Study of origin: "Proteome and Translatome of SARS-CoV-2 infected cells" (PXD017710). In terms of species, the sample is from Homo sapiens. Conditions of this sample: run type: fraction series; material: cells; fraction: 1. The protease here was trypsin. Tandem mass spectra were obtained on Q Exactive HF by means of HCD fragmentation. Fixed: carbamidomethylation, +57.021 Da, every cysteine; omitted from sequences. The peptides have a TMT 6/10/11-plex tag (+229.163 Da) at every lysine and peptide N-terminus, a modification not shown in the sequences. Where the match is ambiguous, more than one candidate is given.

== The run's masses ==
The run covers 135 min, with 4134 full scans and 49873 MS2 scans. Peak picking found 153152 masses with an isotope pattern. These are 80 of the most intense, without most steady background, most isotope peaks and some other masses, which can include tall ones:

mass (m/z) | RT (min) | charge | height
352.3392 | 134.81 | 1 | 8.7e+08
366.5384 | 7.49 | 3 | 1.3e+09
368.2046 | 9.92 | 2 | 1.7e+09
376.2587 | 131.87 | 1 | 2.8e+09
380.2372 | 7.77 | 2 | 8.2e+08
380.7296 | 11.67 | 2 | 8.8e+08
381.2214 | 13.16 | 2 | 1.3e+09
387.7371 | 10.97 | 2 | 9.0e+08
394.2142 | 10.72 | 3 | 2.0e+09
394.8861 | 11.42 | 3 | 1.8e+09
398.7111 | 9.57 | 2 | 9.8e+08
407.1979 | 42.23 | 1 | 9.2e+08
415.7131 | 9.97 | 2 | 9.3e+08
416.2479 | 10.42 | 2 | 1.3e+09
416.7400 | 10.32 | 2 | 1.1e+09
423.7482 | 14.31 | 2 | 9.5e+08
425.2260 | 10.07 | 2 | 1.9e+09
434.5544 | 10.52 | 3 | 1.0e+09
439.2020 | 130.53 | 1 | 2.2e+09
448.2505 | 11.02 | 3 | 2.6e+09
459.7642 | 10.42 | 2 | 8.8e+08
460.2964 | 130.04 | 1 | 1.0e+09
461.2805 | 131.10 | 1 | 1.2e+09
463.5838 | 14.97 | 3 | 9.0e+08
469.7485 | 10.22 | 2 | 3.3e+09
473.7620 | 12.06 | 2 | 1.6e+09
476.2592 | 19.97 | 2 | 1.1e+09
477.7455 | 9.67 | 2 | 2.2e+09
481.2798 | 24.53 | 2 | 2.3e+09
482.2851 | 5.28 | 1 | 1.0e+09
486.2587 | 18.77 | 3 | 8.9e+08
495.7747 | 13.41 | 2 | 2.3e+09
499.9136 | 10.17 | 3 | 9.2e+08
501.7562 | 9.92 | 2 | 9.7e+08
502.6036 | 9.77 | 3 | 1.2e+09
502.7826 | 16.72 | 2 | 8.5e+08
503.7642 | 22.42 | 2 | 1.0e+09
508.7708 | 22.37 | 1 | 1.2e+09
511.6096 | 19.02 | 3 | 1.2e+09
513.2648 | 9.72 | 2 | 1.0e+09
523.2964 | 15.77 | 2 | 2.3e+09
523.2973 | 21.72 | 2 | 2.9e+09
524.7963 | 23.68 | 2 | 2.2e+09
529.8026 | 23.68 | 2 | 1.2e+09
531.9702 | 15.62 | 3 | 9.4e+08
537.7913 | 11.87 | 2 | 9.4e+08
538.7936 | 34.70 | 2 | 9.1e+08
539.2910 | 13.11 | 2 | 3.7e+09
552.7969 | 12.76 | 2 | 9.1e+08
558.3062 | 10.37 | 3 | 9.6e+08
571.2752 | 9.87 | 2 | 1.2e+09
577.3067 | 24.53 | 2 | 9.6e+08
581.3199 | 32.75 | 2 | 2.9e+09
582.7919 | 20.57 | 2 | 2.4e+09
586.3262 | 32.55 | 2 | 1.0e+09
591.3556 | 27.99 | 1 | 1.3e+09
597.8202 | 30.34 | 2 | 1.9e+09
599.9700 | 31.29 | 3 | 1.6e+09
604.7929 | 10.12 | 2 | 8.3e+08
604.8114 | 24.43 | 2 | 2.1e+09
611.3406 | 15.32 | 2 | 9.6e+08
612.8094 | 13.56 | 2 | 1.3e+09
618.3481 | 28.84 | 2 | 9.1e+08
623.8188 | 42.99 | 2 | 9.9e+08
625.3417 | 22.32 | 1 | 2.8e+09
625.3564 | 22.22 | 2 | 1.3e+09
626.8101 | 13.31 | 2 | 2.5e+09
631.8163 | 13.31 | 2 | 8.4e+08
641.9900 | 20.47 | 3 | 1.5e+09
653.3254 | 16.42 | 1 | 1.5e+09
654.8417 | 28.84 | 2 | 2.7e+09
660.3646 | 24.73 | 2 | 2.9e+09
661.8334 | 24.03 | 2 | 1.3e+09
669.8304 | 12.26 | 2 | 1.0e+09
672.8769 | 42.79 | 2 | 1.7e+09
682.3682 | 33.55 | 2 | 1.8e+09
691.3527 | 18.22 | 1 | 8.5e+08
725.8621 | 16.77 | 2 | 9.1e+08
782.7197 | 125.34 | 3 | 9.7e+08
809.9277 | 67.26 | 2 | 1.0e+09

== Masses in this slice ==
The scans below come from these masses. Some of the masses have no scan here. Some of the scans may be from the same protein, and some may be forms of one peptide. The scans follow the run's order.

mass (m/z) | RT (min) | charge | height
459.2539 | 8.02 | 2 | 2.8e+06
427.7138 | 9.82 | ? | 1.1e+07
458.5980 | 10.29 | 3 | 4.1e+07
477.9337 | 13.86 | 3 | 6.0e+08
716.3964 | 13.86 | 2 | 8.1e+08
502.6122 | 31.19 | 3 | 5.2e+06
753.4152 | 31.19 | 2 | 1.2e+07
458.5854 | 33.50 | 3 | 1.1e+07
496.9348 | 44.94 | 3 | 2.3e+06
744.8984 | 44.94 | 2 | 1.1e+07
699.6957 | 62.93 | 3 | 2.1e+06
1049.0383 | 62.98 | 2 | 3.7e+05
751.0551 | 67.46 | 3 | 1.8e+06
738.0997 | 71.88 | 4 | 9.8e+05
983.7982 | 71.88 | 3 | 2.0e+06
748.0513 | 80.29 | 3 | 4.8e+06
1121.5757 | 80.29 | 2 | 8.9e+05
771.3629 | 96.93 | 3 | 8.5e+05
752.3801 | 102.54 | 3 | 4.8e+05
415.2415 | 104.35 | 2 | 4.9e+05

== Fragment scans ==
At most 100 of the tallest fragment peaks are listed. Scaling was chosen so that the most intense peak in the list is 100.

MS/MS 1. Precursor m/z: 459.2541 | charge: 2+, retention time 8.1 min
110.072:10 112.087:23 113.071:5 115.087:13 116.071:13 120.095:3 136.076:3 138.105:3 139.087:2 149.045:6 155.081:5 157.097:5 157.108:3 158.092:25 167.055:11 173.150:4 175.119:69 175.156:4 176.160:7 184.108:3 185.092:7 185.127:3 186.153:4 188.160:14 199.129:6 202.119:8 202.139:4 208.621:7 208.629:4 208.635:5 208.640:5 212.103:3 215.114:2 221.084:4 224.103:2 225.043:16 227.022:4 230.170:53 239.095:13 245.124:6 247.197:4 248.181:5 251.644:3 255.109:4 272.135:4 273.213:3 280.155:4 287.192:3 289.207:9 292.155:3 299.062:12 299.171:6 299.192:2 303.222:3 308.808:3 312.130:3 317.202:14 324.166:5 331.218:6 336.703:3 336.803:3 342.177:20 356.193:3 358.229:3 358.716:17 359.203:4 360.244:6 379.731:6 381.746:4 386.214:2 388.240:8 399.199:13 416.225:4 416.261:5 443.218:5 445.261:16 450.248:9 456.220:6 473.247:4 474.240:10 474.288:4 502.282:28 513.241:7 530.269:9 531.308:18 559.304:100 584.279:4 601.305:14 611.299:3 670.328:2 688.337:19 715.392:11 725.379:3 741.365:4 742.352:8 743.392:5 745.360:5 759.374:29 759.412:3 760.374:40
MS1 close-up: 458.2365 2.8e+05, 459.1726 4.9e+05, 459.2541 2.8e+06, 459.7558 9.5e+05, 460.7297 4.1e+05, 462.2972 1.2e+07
Labelled peaks: y1 175.119; y3 359.203; y4 416.225; y5 473.247; y6 530.269; y7 601.305; b1 317.202; b2 388.240; b3 445.261; b4 502.282; b5 559.304; b7 743.392; y1-H2O 157.108; y1-NH3 158.092; y2-NH3 245.124; y3-NH3 342.177; y4-NH3 399.199; y5-NH3 456.220; y6-NH3 513.241; y7-NH3 584.279; b7-H2O 725.379; a1 289.207; a2 360.244; a4 474.288; a5 531.308; a7 715.392; precursor-H2O++ 450.248; internal-GP 155.081; internal-PS-CO 157.097; internal-PS 185.092; internal-GGP 212.103; immonium R-NH3 112.087; cleaved tag 230.170
Peptide candidates:
- SAGGGPSR | 99%
Protein: E3 ubiquitin-protein ligase UHRF1 (UHRF1, Q96T88)

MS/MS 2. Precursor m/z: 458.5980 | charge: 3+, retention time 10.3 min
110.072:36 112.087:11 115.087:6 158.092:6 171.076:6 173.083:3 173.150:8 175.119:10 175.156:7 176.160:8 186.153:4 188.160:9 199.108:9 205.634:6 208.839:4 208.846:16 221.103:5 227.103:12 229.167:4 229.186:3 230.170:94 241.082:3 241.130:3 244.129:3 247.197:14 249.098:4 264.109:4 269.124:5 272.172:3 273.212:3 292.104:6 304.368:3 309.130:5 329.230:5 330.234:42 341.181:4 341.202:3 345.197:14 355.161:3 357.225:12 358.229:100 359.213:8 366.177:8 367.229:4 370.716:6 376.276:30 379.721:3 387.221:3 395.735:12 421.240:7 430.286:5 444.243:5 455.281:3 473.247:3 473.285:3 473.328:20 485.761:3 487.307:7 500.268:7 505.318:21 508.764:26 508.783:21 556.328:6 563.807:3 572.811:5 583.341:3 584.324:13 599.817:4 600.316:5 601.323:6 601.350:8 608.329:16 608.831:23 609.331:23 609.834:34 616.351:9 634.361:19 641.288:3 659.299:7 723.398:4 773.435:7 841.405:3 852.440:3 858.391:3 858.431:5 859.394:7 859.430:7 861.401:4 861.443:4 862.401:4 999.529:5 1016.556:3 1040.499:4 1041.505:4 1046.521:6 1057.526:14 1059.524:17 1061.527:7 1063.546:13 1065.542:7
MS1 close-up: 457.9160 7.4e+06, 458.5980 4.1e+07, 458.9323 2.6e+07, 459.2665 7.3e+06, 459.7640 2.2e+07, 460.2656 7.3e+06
Labelled peaks: y1 376.276; y2 505.318; y3 634.361; y4++ 395.735; y6 1016.556; y6++ 508.783; b1 358.229; b2 455.281; b3 584.324; b4++ 370.716; y2-H2O 487.307; y3-H2O 616.351; y4-NH3 773.435; y4-NH3++ 387.221; y6-NH3 999.529; y6-NH3++ 500.268; b4-NH3 723.398; b5-NH3 852.440; a1 330.234; a3 556.328; internal-PEREE 641.288; immonium R-NH3 112.087; cleaved tag 230.170
Peptide candidates:
- QPEREEK | 99%
Protein: Structure-specific endonuclease subunit EME1 (EME1, Q96AY2) (or a close relative)

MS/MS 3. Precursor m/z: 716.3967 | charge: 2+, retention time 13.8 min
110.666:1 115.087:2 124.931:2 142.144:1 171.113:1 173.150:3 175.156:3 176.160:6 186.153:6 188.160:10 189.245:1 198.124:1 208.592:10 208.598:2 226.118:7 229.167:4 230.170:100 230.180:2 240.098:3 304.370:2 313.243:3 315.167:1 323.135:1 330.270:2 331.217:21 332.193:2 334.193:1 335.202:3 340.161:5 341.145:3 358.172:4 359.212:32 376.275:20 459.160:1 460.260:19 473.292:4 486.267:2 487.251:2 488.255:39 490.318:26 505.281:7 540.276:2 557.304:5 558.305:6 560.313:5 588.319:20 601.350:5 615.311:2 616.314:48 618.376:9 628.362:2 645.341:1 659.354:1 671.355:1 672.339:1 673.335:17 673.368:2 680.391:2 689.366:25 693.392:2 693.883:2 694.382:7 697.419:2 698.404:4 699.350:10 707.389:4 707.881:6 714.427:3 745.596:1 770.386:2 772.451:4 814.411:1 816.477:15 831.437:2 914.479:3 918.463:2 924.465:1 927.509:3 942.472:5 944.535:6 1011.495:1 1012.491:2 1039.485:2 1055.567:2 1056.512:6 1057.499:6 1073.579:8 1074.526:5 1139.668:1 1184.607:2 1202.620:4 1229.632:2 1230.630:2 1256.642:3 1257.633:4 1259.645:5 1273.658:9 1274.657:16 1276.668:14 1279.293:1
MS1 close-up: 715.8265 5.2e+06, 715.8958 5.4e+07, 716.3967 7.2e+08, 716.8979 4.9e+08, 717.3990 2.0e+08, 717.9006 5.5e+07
Labelled peaks: y1 376.275; y2 490.318; y3 618.376; y5 816.477; y6 944.535; y7 1073.579; b1 359.212; b2 488.255; b3 616.314; b5 814.411; b6 942.472; b7 1056.512; y2-NH3 473.292; y3-NH3 601.350; y4-H2O 697.419; y4-NH3 698.404; y6-NH3 927.509; y7-H2O 1055.567; b4-H2O 699.350; b6-H2O 924.465; b7-NH3 1039.485; a1 331.217; a2 460.260; a3 588.319; a6 914.479; precursor-H2O++ 707.389; precursor-NH3++ 707.881; internal-PQ-CO 198.124; internal-PQ 226.118; internal-PQN 340.161; cleaved tag 230.170
Peptide candidates:
- EEQTPQNK | 99%
Protein: L-lactate dehydrogenase A chain (LDHA, P00338)

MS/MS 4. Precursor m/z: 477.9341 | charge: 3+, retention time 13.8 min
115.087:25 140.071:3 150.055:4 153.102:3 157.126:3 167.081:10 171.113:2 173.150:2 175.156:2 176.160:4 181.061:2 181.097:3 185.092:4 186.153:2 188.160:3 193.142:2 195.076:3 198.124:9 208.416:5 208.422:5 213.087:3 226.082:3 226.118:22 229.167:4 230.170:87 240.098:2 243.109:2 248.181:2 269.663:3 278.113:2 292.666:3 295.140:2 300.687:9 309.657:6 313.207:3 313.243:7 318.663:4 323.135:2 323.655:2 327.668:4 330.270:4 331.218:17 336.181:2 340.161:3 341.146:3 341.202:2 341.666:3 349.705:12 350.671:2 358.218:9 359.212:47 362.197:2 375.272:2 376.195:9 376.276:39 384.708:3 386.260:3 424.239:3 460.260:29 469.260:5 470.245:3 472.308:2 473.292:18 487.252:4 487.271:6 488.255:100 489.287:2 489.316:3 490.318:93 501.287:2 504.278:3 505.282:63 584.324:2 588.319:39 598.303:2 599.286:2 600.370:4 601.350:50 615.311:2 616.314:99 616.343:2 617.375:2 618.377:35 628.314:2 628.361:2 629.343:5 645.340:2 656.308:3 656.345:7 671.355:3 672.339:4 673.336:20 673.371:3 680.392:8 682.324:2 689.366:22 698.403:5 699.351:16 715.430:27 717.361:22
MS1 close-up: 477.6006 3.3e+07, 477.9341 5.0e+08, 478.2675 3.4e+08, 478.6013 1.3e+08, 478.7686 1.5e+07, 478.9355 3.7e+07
The same neutral mass as scan 3, at another charge and at about the same time. The peaks in common include that scan's b1, b2, b3, y1, y2 and y3.
Labelled peaks: y1 376.276; y2 490.318; y3 618.377; y4 715.430; y4++ 358.218; b1 359.212; b2 488.255; b3 616.314; b4 717.361; y2-H2O 472.308; y2-NH3 473.292; y3-H2O 600.370; y3-NH3 601.350; y4-NH3 698.403; y4-NH3++ 349.705; b2-H2O 470.245; b3-H2O 598.303; b3-NH3 599.286; b4-H2O 699.351; a1 331.218; a2 460.260; a3 588.319; a4 689.366; internal-PQ-CO 198.124; internal-PQ 226.118; internal-QN 243.109; internal-PQN 340.161; cleaved tag 230.170
Peptide candidates:
- EEQTPQNK | 99%
Protein: L-lactate dehydrogenase A chain (LDHA, P00338)

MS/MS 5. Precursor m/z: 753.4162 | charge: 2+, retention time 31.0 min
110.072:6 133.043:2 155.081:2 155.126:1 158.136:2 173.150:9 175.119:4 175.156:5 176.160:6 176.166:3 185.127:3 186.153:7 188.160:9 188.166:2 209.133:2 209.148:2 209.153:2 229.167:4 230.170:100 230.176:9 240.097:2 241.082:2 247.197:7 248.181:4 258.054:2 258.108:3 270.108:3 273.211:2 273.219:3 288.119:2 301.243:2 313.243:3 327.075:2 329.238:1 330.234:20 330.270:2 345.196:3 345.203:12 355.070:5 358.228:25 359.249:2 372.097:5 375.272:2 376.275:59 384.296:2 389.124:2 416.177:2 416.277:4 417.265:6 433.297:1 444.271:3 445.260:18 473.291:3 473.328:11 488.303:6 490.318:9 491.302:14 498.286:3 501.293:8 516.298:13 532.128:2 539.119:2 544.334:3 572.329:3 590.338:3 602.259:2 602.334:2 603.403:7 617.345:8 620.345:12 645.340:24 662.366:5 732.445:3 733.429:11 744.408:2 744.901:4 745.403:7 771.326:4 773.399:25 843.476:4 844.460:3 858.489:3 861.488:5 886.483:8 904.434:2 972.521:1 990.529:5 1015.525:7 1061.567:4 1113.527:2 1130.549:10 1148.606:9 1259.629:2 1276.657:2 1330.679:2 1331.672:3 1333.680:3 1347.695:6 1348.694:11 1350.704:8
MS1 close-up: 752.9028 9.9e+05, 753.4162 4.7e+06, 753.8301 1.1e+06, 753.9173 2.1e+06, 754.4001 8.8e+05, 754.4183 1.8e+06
Labelled peaks: y1 376.275; y2 491.302; y3 620.345; y4 733.429; y5 861.488; y6 990.529; y7 1061.567; y8 1148.606; b1 358.228; b2 445.260; b3 516.298; b4 645.340; b5 773.399; b6 886.483; b7 1015.525; b8 1130.549; y1-NH3 359.249; y2-H2O 473.291; y3-H2O 602.334; y5-H2O 843.476; y5-NH3 844.460; y6-H2O 972.521; b3-H2O 498.286; b8-NH3 1113.527; a1 330.234; a2 417.265; a3 488.303; a4 617.345; a5 745.403; a6 858.489; precursor-H2O++ 744.408; precursor-NH3++ 744.901; internal-EQ-H2O 240.097; internal-EQ 258.108; internal-SAE-H2O 270.108; internal-SAE 288.119; internal-SAEQ 416.177; cleaved tag 230.170
Peptide candidates:
- QSAEQLEDK | 99%
Protein: Phosphoacetylglucosamine mutase (PGM3, O95394)

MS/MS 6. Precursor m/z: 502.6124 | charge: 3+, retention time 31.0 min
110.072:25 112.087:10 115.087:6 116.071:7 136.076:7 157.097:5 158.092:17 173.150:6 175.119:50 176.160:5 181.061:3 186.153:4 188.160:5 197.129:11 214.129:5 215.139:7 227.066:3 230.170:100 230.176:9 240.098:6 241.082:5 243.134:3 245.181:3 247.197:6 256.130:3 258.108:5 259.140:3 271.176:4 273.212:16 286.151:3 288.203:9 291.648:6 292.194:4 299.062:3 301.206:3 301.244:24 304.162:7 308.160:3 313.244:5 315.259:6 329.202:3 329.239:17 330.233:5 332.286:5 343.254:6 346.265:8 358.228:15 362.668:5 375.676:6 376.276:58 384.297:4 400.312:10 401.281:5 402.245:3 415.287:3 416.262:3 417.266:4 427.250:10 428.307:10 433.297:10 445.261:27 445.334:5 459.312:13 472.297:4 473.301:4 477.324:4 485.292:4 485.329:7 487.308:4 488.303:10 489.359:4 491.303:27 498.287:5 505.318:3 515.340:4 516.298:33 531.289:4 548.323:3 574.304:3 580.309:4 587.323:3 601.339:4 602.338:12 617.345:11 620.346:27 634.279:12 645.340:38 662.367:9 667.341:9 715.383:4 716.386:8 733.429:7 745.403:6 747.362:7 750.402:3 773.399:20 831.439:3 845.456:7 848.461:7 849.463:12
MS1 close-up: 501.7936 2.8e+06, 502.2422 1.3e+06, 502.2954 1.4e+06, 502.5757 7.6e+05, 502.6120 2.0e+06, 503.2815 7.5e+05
The same neutral mass as scan 5, in a different charge state and at about the same time. Shared peaks include scan 5's b2, b3, b4, b5, y1, y2, y3 and y4.
Labelled peaks: y1 376.276; y2 491.303; y3 620.346; y4 733.429; y7++ 531.289; b1 358.228; b2 445.261; b3 516.298; b4 645.340; b5 773.399; y3-H2O 602.338; b2-H2O 427.250; b3-H2O 498.287; a1 330.233; a2 417.266; a3 488.303; a4 617.345; a5 745.403; cleaved tag 230.170
Peptide candidates:
- QSAEQLEDK | 99%
Protein: Phosphoacetylglucosamine mutase (PGM3, O95394)

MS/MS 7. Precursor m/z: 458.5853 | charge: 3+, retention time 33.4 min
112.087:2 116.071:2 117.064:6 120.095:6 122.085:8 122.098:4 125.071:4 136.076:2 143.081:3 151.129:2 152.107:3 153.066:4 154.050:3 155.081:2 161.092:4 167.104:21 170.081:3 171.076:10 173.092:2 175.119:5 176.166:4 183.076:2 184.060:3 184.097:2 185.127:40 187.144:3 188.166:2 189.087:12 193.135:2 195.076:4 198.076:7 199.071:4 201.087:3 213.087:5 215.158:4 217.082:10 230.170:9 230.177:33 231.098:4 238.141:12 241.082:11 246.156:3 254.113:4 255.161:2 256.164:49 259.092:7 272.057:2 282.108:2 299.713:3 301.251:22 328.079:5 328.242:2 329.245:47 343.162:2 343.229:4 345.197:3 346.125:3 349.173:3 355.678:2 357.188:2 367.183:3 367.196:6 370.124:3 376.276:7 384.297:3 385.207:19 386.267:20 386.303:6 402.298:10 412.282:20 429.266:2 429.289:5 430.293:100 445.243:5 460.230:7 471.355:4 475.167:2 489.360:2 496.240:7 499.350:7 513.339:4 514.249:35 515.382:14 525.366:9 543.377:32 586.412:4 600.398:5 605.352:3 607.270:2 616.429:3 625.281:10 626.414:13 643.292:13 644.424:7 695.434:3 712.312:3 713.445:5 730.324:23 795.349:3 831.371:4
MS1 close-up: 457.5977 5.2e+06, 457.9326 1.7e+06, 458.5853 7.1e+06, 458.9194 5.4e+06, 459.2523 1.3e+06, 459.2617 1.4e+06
Labelled peaks: no ion series assigned
Peptide candidates: no reliable match

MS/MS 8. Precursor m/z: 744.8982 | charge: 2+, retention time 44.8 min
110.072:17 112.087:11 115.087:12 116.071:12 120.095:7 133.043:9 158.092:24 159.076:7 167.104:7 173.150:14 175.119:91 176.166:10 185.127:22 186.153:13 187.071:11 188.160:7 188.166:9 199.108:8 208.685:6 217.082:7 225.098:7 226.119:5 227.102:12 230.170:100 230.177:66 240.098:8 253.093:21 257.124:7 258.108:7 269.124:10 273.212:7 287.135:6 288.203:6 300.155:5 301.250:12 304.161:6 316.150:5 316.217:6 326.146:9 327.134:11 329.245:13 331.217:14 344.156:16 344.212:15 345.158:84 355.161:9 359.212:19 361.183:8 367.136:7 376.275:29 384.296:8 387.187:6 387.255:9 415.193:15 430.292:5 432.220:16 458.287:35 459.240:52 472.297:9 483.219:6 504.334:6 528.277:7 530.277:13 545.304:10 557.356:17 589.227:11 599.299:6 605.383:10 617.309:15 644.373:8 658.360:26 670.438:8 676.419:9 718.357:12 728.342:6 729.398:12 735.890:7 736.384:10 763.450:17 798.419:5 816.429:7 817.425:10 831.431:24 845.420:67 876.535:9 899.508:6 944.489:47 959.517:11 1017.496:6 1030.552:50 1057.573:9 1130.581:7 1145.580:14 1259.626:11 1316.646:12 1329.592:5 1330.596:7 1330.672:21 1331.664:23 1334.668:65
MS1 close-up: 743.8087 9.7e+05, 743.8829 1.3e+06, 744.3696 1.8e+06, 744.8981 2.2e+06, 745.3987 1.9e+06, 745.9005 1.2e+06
Labelled peaks: y1 175.119; y2 304.161; y3 361.183; y4 432.220; y5 545.304; y6 644.373; y9 959.517; y10 1030.552; y11 1145.580; b1 344.212; b2 459.240; b3 530.277; b4 617.309; b6 845.420; b7 944.489; b8 1057.573; y1-NH3 158.092; y2-NH3 287.135; y3-NH3 344.156; y4-NH3 415.193; y5-NH3 528.277; b4-H2O 599.299; b5-H2O 728.342; a1 316.217; a6 817.425; precursor-H2O++ 735.890; precursor-NH3++ 736.384; internal-AGE-H2O 240.098; internal-AGE 258.108; internal-SEV 316.150; internal-ASEV 387.187; immonium R-NH3 112.087; cleaved tag 230.170
Peptide candidates:
- NDASEVVLAGER | 99%
Protein: E3 ubiquitin-protein ligase UHRF1 (UHRF1, Q96T88)

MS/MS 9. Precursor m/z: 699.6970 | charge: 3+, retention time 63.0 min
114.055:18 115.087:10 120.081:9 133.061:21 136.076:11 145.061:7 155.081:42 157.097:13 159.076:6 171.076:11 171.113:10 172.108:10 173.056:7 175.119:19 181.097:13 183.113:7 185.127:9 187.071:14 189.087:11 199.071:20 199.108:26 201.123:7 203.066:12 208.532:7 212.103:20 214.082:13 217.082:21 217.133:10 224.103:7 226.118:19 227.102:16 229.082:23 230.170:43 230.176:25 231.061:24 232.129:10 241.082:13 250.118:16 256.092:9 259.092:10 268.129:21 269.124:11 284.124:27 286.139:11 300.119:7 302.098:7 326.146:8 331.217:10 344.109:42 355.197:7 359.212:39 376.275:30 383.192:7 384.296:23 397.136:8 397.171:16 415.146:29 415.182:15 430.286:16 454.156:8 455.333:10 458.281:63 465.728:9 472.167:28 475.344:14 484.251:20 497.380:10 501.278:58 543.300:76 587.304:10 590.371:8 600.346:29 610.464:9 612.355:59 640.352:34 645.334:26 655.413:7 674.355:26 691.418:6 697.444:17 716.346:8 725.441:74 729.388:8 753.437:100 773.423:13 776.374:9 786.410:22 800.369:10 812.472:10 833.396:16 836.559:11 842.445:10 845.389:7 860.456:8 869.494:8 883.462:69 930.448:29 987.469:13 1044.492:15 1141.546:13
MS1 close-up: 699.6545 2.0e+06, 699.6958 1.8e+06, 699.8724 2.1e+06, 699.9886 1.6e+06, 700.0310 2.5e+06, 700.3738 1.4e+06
Labelled peaks: y1 175.119; y4 501.278; y5 600.346; y6 729.388; y7 786.410; y8 883.462; y10 1141.546; b1 359.212; b2 458.281; b4 612.355; b5 725.441; b6 812.472; b7 869.494; y4-NH3 484.251; a1 331.217; a2 430.286; a5 697.444; internal-GEV-H2O 268.129; internal-EPG 284.124; internal-GEV 286.139; internal-PGLS 355.197; internal-PGEV 383.192; cleaved tag 230.170
Peptide candidates:
- EVPGLSGSEEPGEVPQTR | 99%
Protein: Protein unc-13 homolog D (UNC13D, Q70J99)

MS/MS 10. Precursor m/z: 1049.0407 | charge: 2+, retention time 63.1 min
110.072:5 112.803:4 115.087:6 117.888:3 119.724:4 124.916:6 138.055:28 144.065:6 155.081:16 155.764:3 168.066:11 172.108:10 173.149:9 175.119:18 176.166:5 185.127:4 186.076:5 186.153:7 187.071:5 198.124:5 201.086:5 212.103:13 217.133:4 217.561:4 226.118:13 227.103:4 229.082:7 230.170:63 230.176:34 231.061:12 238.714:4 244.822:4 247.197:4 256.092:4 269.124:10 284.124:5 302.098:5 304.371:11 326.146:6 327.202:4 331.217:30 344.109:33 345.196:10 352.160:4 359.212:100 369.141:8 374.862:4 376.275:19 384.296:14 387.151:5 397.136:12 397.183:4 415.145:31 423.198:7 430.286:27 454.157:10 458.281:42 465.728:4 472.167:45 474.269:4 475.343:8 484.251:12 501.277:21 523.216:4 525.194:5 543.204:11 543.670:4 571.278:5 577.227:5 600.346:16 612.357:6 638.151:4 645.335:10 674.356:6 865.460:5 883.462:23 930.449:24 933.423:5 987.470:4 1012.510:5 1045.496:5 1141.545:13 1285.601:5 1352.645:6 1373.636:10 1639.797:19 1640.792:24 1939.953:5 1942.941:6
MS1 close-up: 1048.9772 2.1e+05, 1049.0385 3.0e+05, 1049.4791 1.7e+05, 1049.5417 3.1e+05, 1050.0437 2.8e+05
Same neutral mass as scan 9, at another charge and at about the same time. Shared peaks include scan 9's b1, b2, b4, y1, y4, y5, y8 and y10.
Labelled peaks: y1 175.119; y4 501.277; y5 600.346; y8 883.462; y9 1012.510; y10 1141.545; y10++ 571.278; y12 1285.601; y16 1639.797; b1 359.212; b2 458.281; b4 612.357; y4-NH3 484.251; y8-H2O 865.460; a1 331.217; a2 430.286; internal-EPG 284.124; cleaved tag 230.170; y16 M+1 1640.792
Peptide candidates:
- EVPGLSGSEEPGEVPQTR | 99%
Protein: Protein unc-13 homolog D (UNC13D, Q70J99)

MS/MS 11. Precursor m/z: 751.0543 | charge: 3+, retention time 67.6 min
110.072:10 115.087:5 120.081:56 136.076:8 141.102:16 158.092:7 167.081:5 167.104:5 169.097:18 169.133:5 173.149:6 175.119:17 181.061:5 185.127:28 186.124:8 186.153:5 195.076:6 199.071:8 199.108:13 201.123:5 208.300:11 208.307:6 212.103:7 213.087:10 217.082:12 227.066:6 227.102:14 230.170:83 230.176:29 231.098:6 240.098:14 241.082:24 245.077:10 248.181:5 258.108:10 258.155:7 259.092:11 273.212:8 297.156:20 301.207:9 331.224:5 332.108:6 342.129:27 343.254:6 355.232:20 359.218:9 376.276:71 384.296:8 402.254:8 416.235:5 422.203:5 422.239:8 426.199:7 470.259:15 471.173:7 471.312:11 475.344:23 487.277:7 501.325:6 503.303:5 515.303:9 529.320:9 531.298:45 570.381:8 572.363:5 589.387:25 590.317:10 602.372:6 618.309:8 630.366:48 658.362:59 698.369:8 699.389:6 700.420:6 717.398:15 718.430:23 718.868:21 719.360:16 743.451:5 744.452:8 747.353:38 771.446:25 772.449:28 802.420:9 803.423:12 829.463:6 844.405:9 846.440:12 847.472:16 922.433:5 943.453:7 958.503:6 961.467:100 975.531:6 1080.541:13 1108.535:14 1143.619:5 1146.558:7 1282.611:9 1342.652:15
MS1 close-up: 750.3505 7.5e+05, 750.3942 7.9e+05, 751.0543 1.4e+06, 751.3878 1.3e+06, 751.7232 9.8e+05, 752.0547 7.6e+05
Labelled peaks: y1 376.276; y2 475.344; y3 589.387; y4 718.430; y5 847.472; y6 975.531; y8 1143.619; b1 301.207; b2 402.254; b3 531.298; b4 630.366; b5 717.398; b6 846.440; b7 961.467; b8 1108.535; y3-NH3 572.363; y4-H2O 700.420; y5-H2O 829.463; y6-NH3 958.503; b5-H2O 699.389; b7-H2O 943.453; a1 273.212; a3 503.303; a4 602.372; a8 1080.541; internal-PAQ 297.156; internal-SED 332.108; internal-PAQE 426.199; immonium F 120.081; cleaved tag 230.170
Peptide candidates:
- ATEVSEDFPAQEENVK | 99%
Protein: Protein C-mannosyl-transferase DPY19L3 (DPY19L3, Q6ZPD9)

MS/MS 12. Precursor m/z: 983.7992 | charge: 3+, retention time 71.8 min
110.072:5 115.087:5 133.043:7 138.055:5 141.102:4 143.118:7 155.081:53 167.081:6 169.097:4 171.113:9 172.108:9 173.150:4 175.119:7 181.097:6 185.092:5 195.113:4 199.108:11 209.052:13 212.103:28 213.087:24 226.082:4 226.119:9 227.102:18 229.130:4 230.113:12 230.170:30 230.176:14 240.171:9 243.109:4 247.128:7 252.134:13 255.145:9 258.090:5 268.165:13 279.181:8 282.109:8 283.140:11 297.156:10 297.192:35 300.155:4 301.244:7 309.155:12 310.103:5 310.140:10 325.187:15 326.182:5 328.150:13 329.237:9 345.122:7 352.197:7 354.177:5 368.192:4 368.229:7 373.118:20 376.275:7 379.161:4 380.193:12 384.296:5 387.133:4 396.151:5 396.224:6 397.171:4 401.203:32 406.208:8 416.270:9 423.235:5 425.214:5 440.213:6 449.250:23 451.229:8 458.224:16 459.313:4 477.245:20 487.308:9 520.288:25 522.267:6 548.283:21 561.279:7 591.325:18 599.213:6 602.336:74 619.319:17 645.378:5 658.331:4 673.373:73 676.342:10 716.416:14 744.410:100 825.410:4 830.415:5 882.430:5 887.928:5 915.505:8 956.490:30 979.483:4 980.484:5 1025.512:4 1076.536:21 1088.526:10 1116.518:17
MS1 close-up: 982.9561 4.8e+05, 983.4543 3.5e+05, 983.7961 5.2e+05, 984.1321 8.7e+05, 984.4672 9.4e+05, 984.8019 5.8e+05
Labelled peaks: y2 247.128; y4 401.203; y5 458.224; y10 825.410; y11 882.430; y12 979.483; y13 1076.536; b1 329.237; b2 416.270; b3 487.308; b4 602.336; b5 673.373; b6 744.410; b8 956.490; b9 1116.518; y5-H2O 440.213; a1 301.244; a3 459.313; a5 645.378; a6 716.416; a9 1088.526; internal-GPG 212.103; internal-PGA 226.119; internal-PPG 252.134; internal-PGI 268.165; internal-GPGA 283.140; internal-PGAA 297.156; internal-PGPG 309.155; internal-PET-H2O 310.140; internal-GPGI 325.187; internal-PET 328.150; internal-PGAAA 368.192; internal-PDC 373.118; internal-PGPGA 380.193; internal-CPE 387.133; internal-PPGPG 406.208; internal-PGAAAG 425.214; internal-PGPGAA 451.229; internal-PPGPGA 477.245; internal-PDCPE 599.213; immonium C(cam) 133.043; cleaved tag 230.170; y12 M+1 980.484
Peptide candidates:
- VSADAAPDCPETSNQTPPGPGAAAGPGID | 99%
Protein: tRNA (guanine(26)-N(2))-dimethyltransferase (TRMT1, Q9NXH9)

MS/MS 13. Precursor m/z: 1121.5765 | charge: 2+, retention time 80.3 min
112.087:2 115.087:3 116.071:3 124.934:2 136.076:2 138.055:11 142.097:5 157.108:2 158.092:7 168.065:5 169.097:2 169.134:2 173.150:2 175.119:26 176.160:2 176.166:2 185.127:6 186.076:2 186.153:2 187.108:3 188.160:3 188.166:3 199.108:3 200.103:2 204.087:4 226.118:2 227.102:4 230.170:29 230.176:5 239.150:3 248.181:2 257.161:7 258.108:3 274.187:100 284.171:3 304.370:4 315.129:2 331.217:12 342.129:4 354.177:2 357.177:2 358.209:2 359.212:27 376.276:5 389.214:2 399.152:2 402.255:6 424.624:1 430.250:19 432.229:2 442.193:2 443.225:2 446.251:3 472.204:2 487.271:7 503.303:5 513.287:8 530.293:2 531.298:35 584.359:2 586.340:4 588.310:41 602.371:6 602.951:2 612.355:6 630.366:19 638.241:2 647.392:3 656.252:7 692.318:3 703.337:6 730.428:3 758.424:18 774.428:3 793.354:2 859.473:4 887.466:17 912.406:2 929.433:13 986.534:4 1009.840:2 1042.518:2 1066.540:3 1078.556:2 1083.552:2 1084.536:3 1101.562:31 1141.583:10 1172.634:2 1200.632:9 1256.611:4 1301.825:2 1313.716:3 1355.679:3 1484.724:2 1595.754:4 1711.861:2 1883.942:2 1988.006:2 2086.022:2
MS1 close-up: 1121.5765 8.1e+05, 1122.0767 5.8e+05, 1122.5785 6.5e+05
Labelled peaks: y1 175.119; y2 274.187; y3 389.214; y6 588.310; y7 703.337; y9 929.433; y10 1042.518; y11 1141.583; y12 1256.611; y13 1355.679; y14 1484.724; y18 1883.942; b1 359.212; b2 430.250; b3 531.298; b4 630.366; b5 758.424; b6 887.466; b7 986.534; b8 1101.562; b9 1200.632; b10 1313.716; b14 1711.861; y1-H2O 157.108; y1-NH3 158.092; y2-NH3 257.161; y4-NH3 443.225; y9-NH3 912.406; y15-NH3 1595.754; b3-H2O 513.287; b4-H2O 612.355; b8-H2O 1083.552; b8-NH3 1084.536; a1 331.217; a2 402.255; a3 503.303; a4 602.371; a5 730.428; a6 859.473; a9 1172.634; internal-PE-CO 199.108; internal-GAA 200.103; internal-PE 227.102; internal-QE 258.108; internal-DGAA 315.129; internal-PED 342.129; internal-VQE 357.177; internal-PEDG 399.152; internal-QEVD 472.204; immonium R-NH3 112.087; cleaved tag 230.170
Peptide candidates:
- EATVQEVDVIPEDGAADVR | 99%
Protein: Putative GTP-binding protein 6 (GTPBP6, O43824)

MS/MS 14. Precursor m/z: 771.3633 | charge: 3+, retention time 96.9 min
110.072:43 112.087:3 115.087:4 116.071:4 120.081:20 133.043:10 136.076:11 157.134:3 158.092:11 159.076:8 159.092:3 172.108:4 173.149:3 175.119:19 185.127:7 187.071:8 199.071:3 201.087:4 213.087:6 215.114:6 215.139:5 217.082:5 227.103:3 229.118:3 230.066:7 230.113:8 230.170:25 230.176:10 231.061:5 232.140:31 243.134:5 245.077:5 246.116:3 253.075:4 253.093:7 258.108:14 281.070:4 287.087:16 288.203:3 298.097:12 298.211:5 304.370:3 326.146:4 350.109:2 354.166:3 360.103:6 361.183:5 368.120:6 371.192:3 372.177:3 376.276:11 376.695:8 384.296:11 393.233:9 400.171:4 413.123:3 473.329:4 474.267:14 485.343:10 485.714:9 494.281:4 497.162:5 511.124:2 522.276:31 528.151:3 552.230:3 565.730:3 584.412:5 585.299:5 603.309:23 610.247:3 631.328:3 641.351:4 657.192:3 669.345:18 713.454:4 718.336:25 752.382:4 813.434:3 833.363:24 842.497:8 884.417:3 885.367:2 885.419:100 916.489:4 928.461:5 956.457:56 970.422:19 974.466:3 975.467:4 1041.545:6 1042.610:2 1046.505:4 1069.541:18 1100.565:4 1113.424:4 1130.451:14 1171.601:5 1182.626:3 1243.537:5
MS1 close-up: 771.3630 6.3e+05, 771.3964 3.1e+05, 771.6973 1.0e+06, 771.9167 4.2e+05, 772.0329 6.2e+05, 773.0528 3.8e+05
Labelled peaks: y1 175.119; y2 232.140; y3 361.183; y4 474.267; y5 603.309; y6 718.336; y7 833.363; y8 970.422; y8++ 485.714; y9 1130.451; y9++ 565.730; y10 1243.537; b1 393.233; b2 522.276; b3 669.345; b5 885.419; b6 956.457; b7 1069.541; b8 1182.626; y1-NH3 158.092; y2-NH3 215.114; y5-H2O 585.299; y9-NH3 1113.424; b4-H2O 752.382; a2 494.281; a3 641.351; a6 928.461; a7 1041.545; internal-AL-CO 157.134; internal-DA-CO 159.076; internal-AL 185.127; internal-DA 187.071; internal-TD-H2O 199.071; internal-EL-CO 215.139; internal-TD 217.082; internal-DD 231.061; internal-EL 243.134; internal-DE 245.077; internal-HD 253.093; internal-CH 298.097; internal-ALL 298.211; internal-ELE-H2O 354.166; internal-DDE 360.103; internal-HDD 368.120; internal-ELE 372.177; internal-CHD 413.123; internal-HDDE 497.162; internal-CHDD 528.151; immonium H 110.072; immonium R-NH3 112.087; immonium F 120.081; immonium C(cam) 133.043; immonium Y 136.076; cleaved tag 230.170
Peptide candidates:
- YEFTDALLCHDDELEGR | 99%
Protein: Prolyl 3-hydroxylase OGFOD1 (OGFOD1, Q8N543)

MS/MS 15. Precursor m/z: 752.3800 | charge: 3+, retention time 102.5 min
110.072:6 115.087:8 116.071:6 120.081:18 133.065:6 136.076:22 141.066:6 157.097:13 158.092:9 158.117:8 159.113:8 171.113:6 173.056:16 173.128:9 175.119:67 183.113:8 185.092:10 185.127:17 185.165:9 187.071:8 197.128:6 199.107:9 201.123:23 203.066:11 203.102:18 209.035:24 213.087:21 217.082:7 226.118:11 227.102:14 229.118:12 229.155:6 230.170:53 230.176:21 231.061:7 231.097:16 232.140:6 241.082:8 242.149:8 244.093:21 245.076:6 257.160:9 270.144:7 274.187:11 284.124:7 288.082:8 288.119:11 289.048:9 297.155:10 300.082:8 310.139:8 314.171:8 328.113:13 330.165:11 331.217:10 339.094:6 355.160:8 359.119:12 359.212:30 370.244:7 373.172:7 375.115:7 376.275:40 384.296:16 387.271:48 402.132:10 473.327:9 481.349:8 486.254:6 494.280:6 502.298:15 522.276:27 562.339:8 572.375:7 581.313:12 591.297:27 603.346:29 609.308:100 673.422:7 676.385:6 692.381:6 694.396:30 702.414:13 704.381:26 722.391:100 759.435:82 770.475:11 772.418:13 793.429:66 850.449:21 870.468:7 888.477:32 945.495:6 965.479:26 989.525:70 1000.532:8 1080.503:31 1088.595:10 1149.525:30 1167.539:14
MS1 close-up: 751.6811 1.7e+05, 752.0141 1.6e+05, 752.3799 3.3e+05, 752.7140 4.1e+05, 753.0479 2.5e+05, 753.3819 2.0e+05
Labelled peaks: y1 175.119; y2 274.187; y3 387.271; y4 502.298; y5 603.346; y6 702.414; y7 759.435; y8 888.477; y9 989.525; y10 1088.595; b1 359.212; b2 522.276; b3 609.308; b4 722.391; b5 793.429; b6 850.449; b7 965.479; b8 1080.503; b9 1167.539; y1-NH3 158.092; y2-NH3 257.160; y3-NH3 370.244; y8-H2O 870.468; b3-H2O 591.297; b4-H2O 704.381; b9-H2O 1149.525; a1 331.217; a2 494.280; a3 581.313; a4 694.396; internal-GV 157.097; internal-GD 173.056; internal-SI-CO 173.128; internal-SI-H2O 183.113; internal-IA 185.127; internal-EG 187.071; internal-SI 201.123; internal-DS 203.066; internal-TE-CO 203.102; internal-TE-H2O 213.087; internal-TD 217.082; internal-DL 229.118; internal-DD 231.061; internal-TE 231.097; internal-IAG 242.149; internal-AGD 244.093; internal-GDD 288.082; internal-TEG 288.119; internal-VTE 330.165; internal-AGDD 359.119; internal-GVTD 373.172; internal-GDDS 375.115; immonium Y 136.076; cleaved tag 230.170
Peptide candidates:
- EYSIAGDDSVTEGVTDLVR | 99%
Protein: Small G protein signaling modulator 3 (SGSM3, Q96HU1)

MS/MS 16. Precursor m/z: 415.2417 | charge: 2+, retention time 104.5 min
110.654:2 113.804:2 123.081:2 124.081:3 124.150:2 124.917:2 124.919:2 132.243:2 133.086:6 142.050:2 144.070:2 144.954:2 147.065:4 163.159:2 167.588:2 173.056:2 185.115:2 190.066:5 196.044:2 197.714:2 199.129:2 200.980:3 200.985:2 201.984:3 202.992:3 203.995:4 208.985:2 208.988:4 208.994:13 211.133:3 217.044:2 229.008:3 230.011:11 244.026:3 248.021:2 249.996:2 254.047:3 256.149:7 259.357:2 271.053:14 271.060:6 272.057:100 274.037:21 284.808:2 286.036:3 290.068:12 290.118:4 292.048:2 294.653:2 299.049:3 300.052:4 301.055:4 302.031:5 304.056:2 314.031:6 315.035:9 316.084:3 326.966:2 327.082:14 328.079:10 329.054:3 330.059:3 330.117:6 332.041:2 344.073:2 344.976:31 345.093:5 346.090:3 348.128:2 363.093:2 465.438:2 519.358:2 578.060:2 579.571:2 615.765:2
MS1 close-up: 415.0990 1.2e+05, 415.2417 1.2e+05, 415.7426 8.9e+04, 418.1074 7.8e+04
Labelled peaks: no ion series assigned
Peptide candidates: no confident match

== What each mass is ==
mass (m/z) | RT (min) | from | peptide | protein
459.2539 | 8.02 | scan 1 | SAGGGPSR | UHRF1
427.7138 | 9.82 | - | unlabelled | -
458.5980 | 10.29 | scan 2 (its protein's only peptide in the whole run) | QPEREEK | EME1 (or a close relative) (rests on one peptide)
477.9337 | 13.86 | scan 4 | EEQTPQNK | LDHA
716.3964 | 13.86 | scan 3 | EEQTPQNK | LDHA
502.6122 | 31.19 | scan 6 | QSAEQLEDK | PGM3
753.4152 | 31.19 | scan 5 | QSAEQLEDK | PGM3
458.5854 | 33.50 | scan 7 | unlabelled | -
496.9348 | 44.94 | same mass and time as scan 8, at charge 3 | NDASEVVLAGER | UHRF1
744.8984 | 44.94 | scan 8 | NDASEVVLAGER | UHRF1
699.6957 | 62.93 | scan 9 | EVPGLSGSEEPGEVPQTR | UNC13D
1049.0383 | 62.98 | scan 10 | EVPGLSGSEEPGEVPQTR | UNC13D
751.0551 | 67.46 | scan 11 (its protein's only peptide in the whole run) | ATEVSEDFPAQEENVK | DPY19L3 (rests on one peptide)
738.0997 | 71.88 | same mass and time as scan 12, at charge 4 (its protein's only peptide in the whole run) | VSADAAPDCPETSNQTPPGPGAAAGPGID | TRMT1 (rests on one peptide)
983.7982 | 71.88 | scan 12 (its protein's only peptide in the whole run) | VSADAAPDCPETSNQTPPGPGAAAGPGID | TRMT1 (rests on one peptide)
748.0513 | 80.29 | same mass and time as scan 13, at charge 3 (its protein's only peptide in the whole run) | EATVQEVDVIPEDGAADVR | GTPBP6 (rests on one peptide)
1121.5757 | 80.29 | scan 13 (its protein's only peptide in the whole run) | EATVQEVDVIPEDGAADVR | GTPBP6 (rests on one peptide)
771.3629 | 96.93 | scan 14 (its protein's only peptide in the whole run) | YEFTDALLCHDDELEGR | OGFOD1 (rests on one peptide)
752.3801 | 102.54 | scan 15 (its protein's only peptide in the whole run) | EYSIAGDDSVTEGVTDLVR | SGSM3 (rests on one peptide)
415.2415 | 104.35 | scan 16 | unlabelled | -

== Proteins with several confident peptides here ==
- Scans 1 and 8: 2 peptides of E3 ubiquitin-protein ligase UHRF1 (UHRF1, Q96T88). These scans cover residues 365-376 and 651-658 of its 793 residues.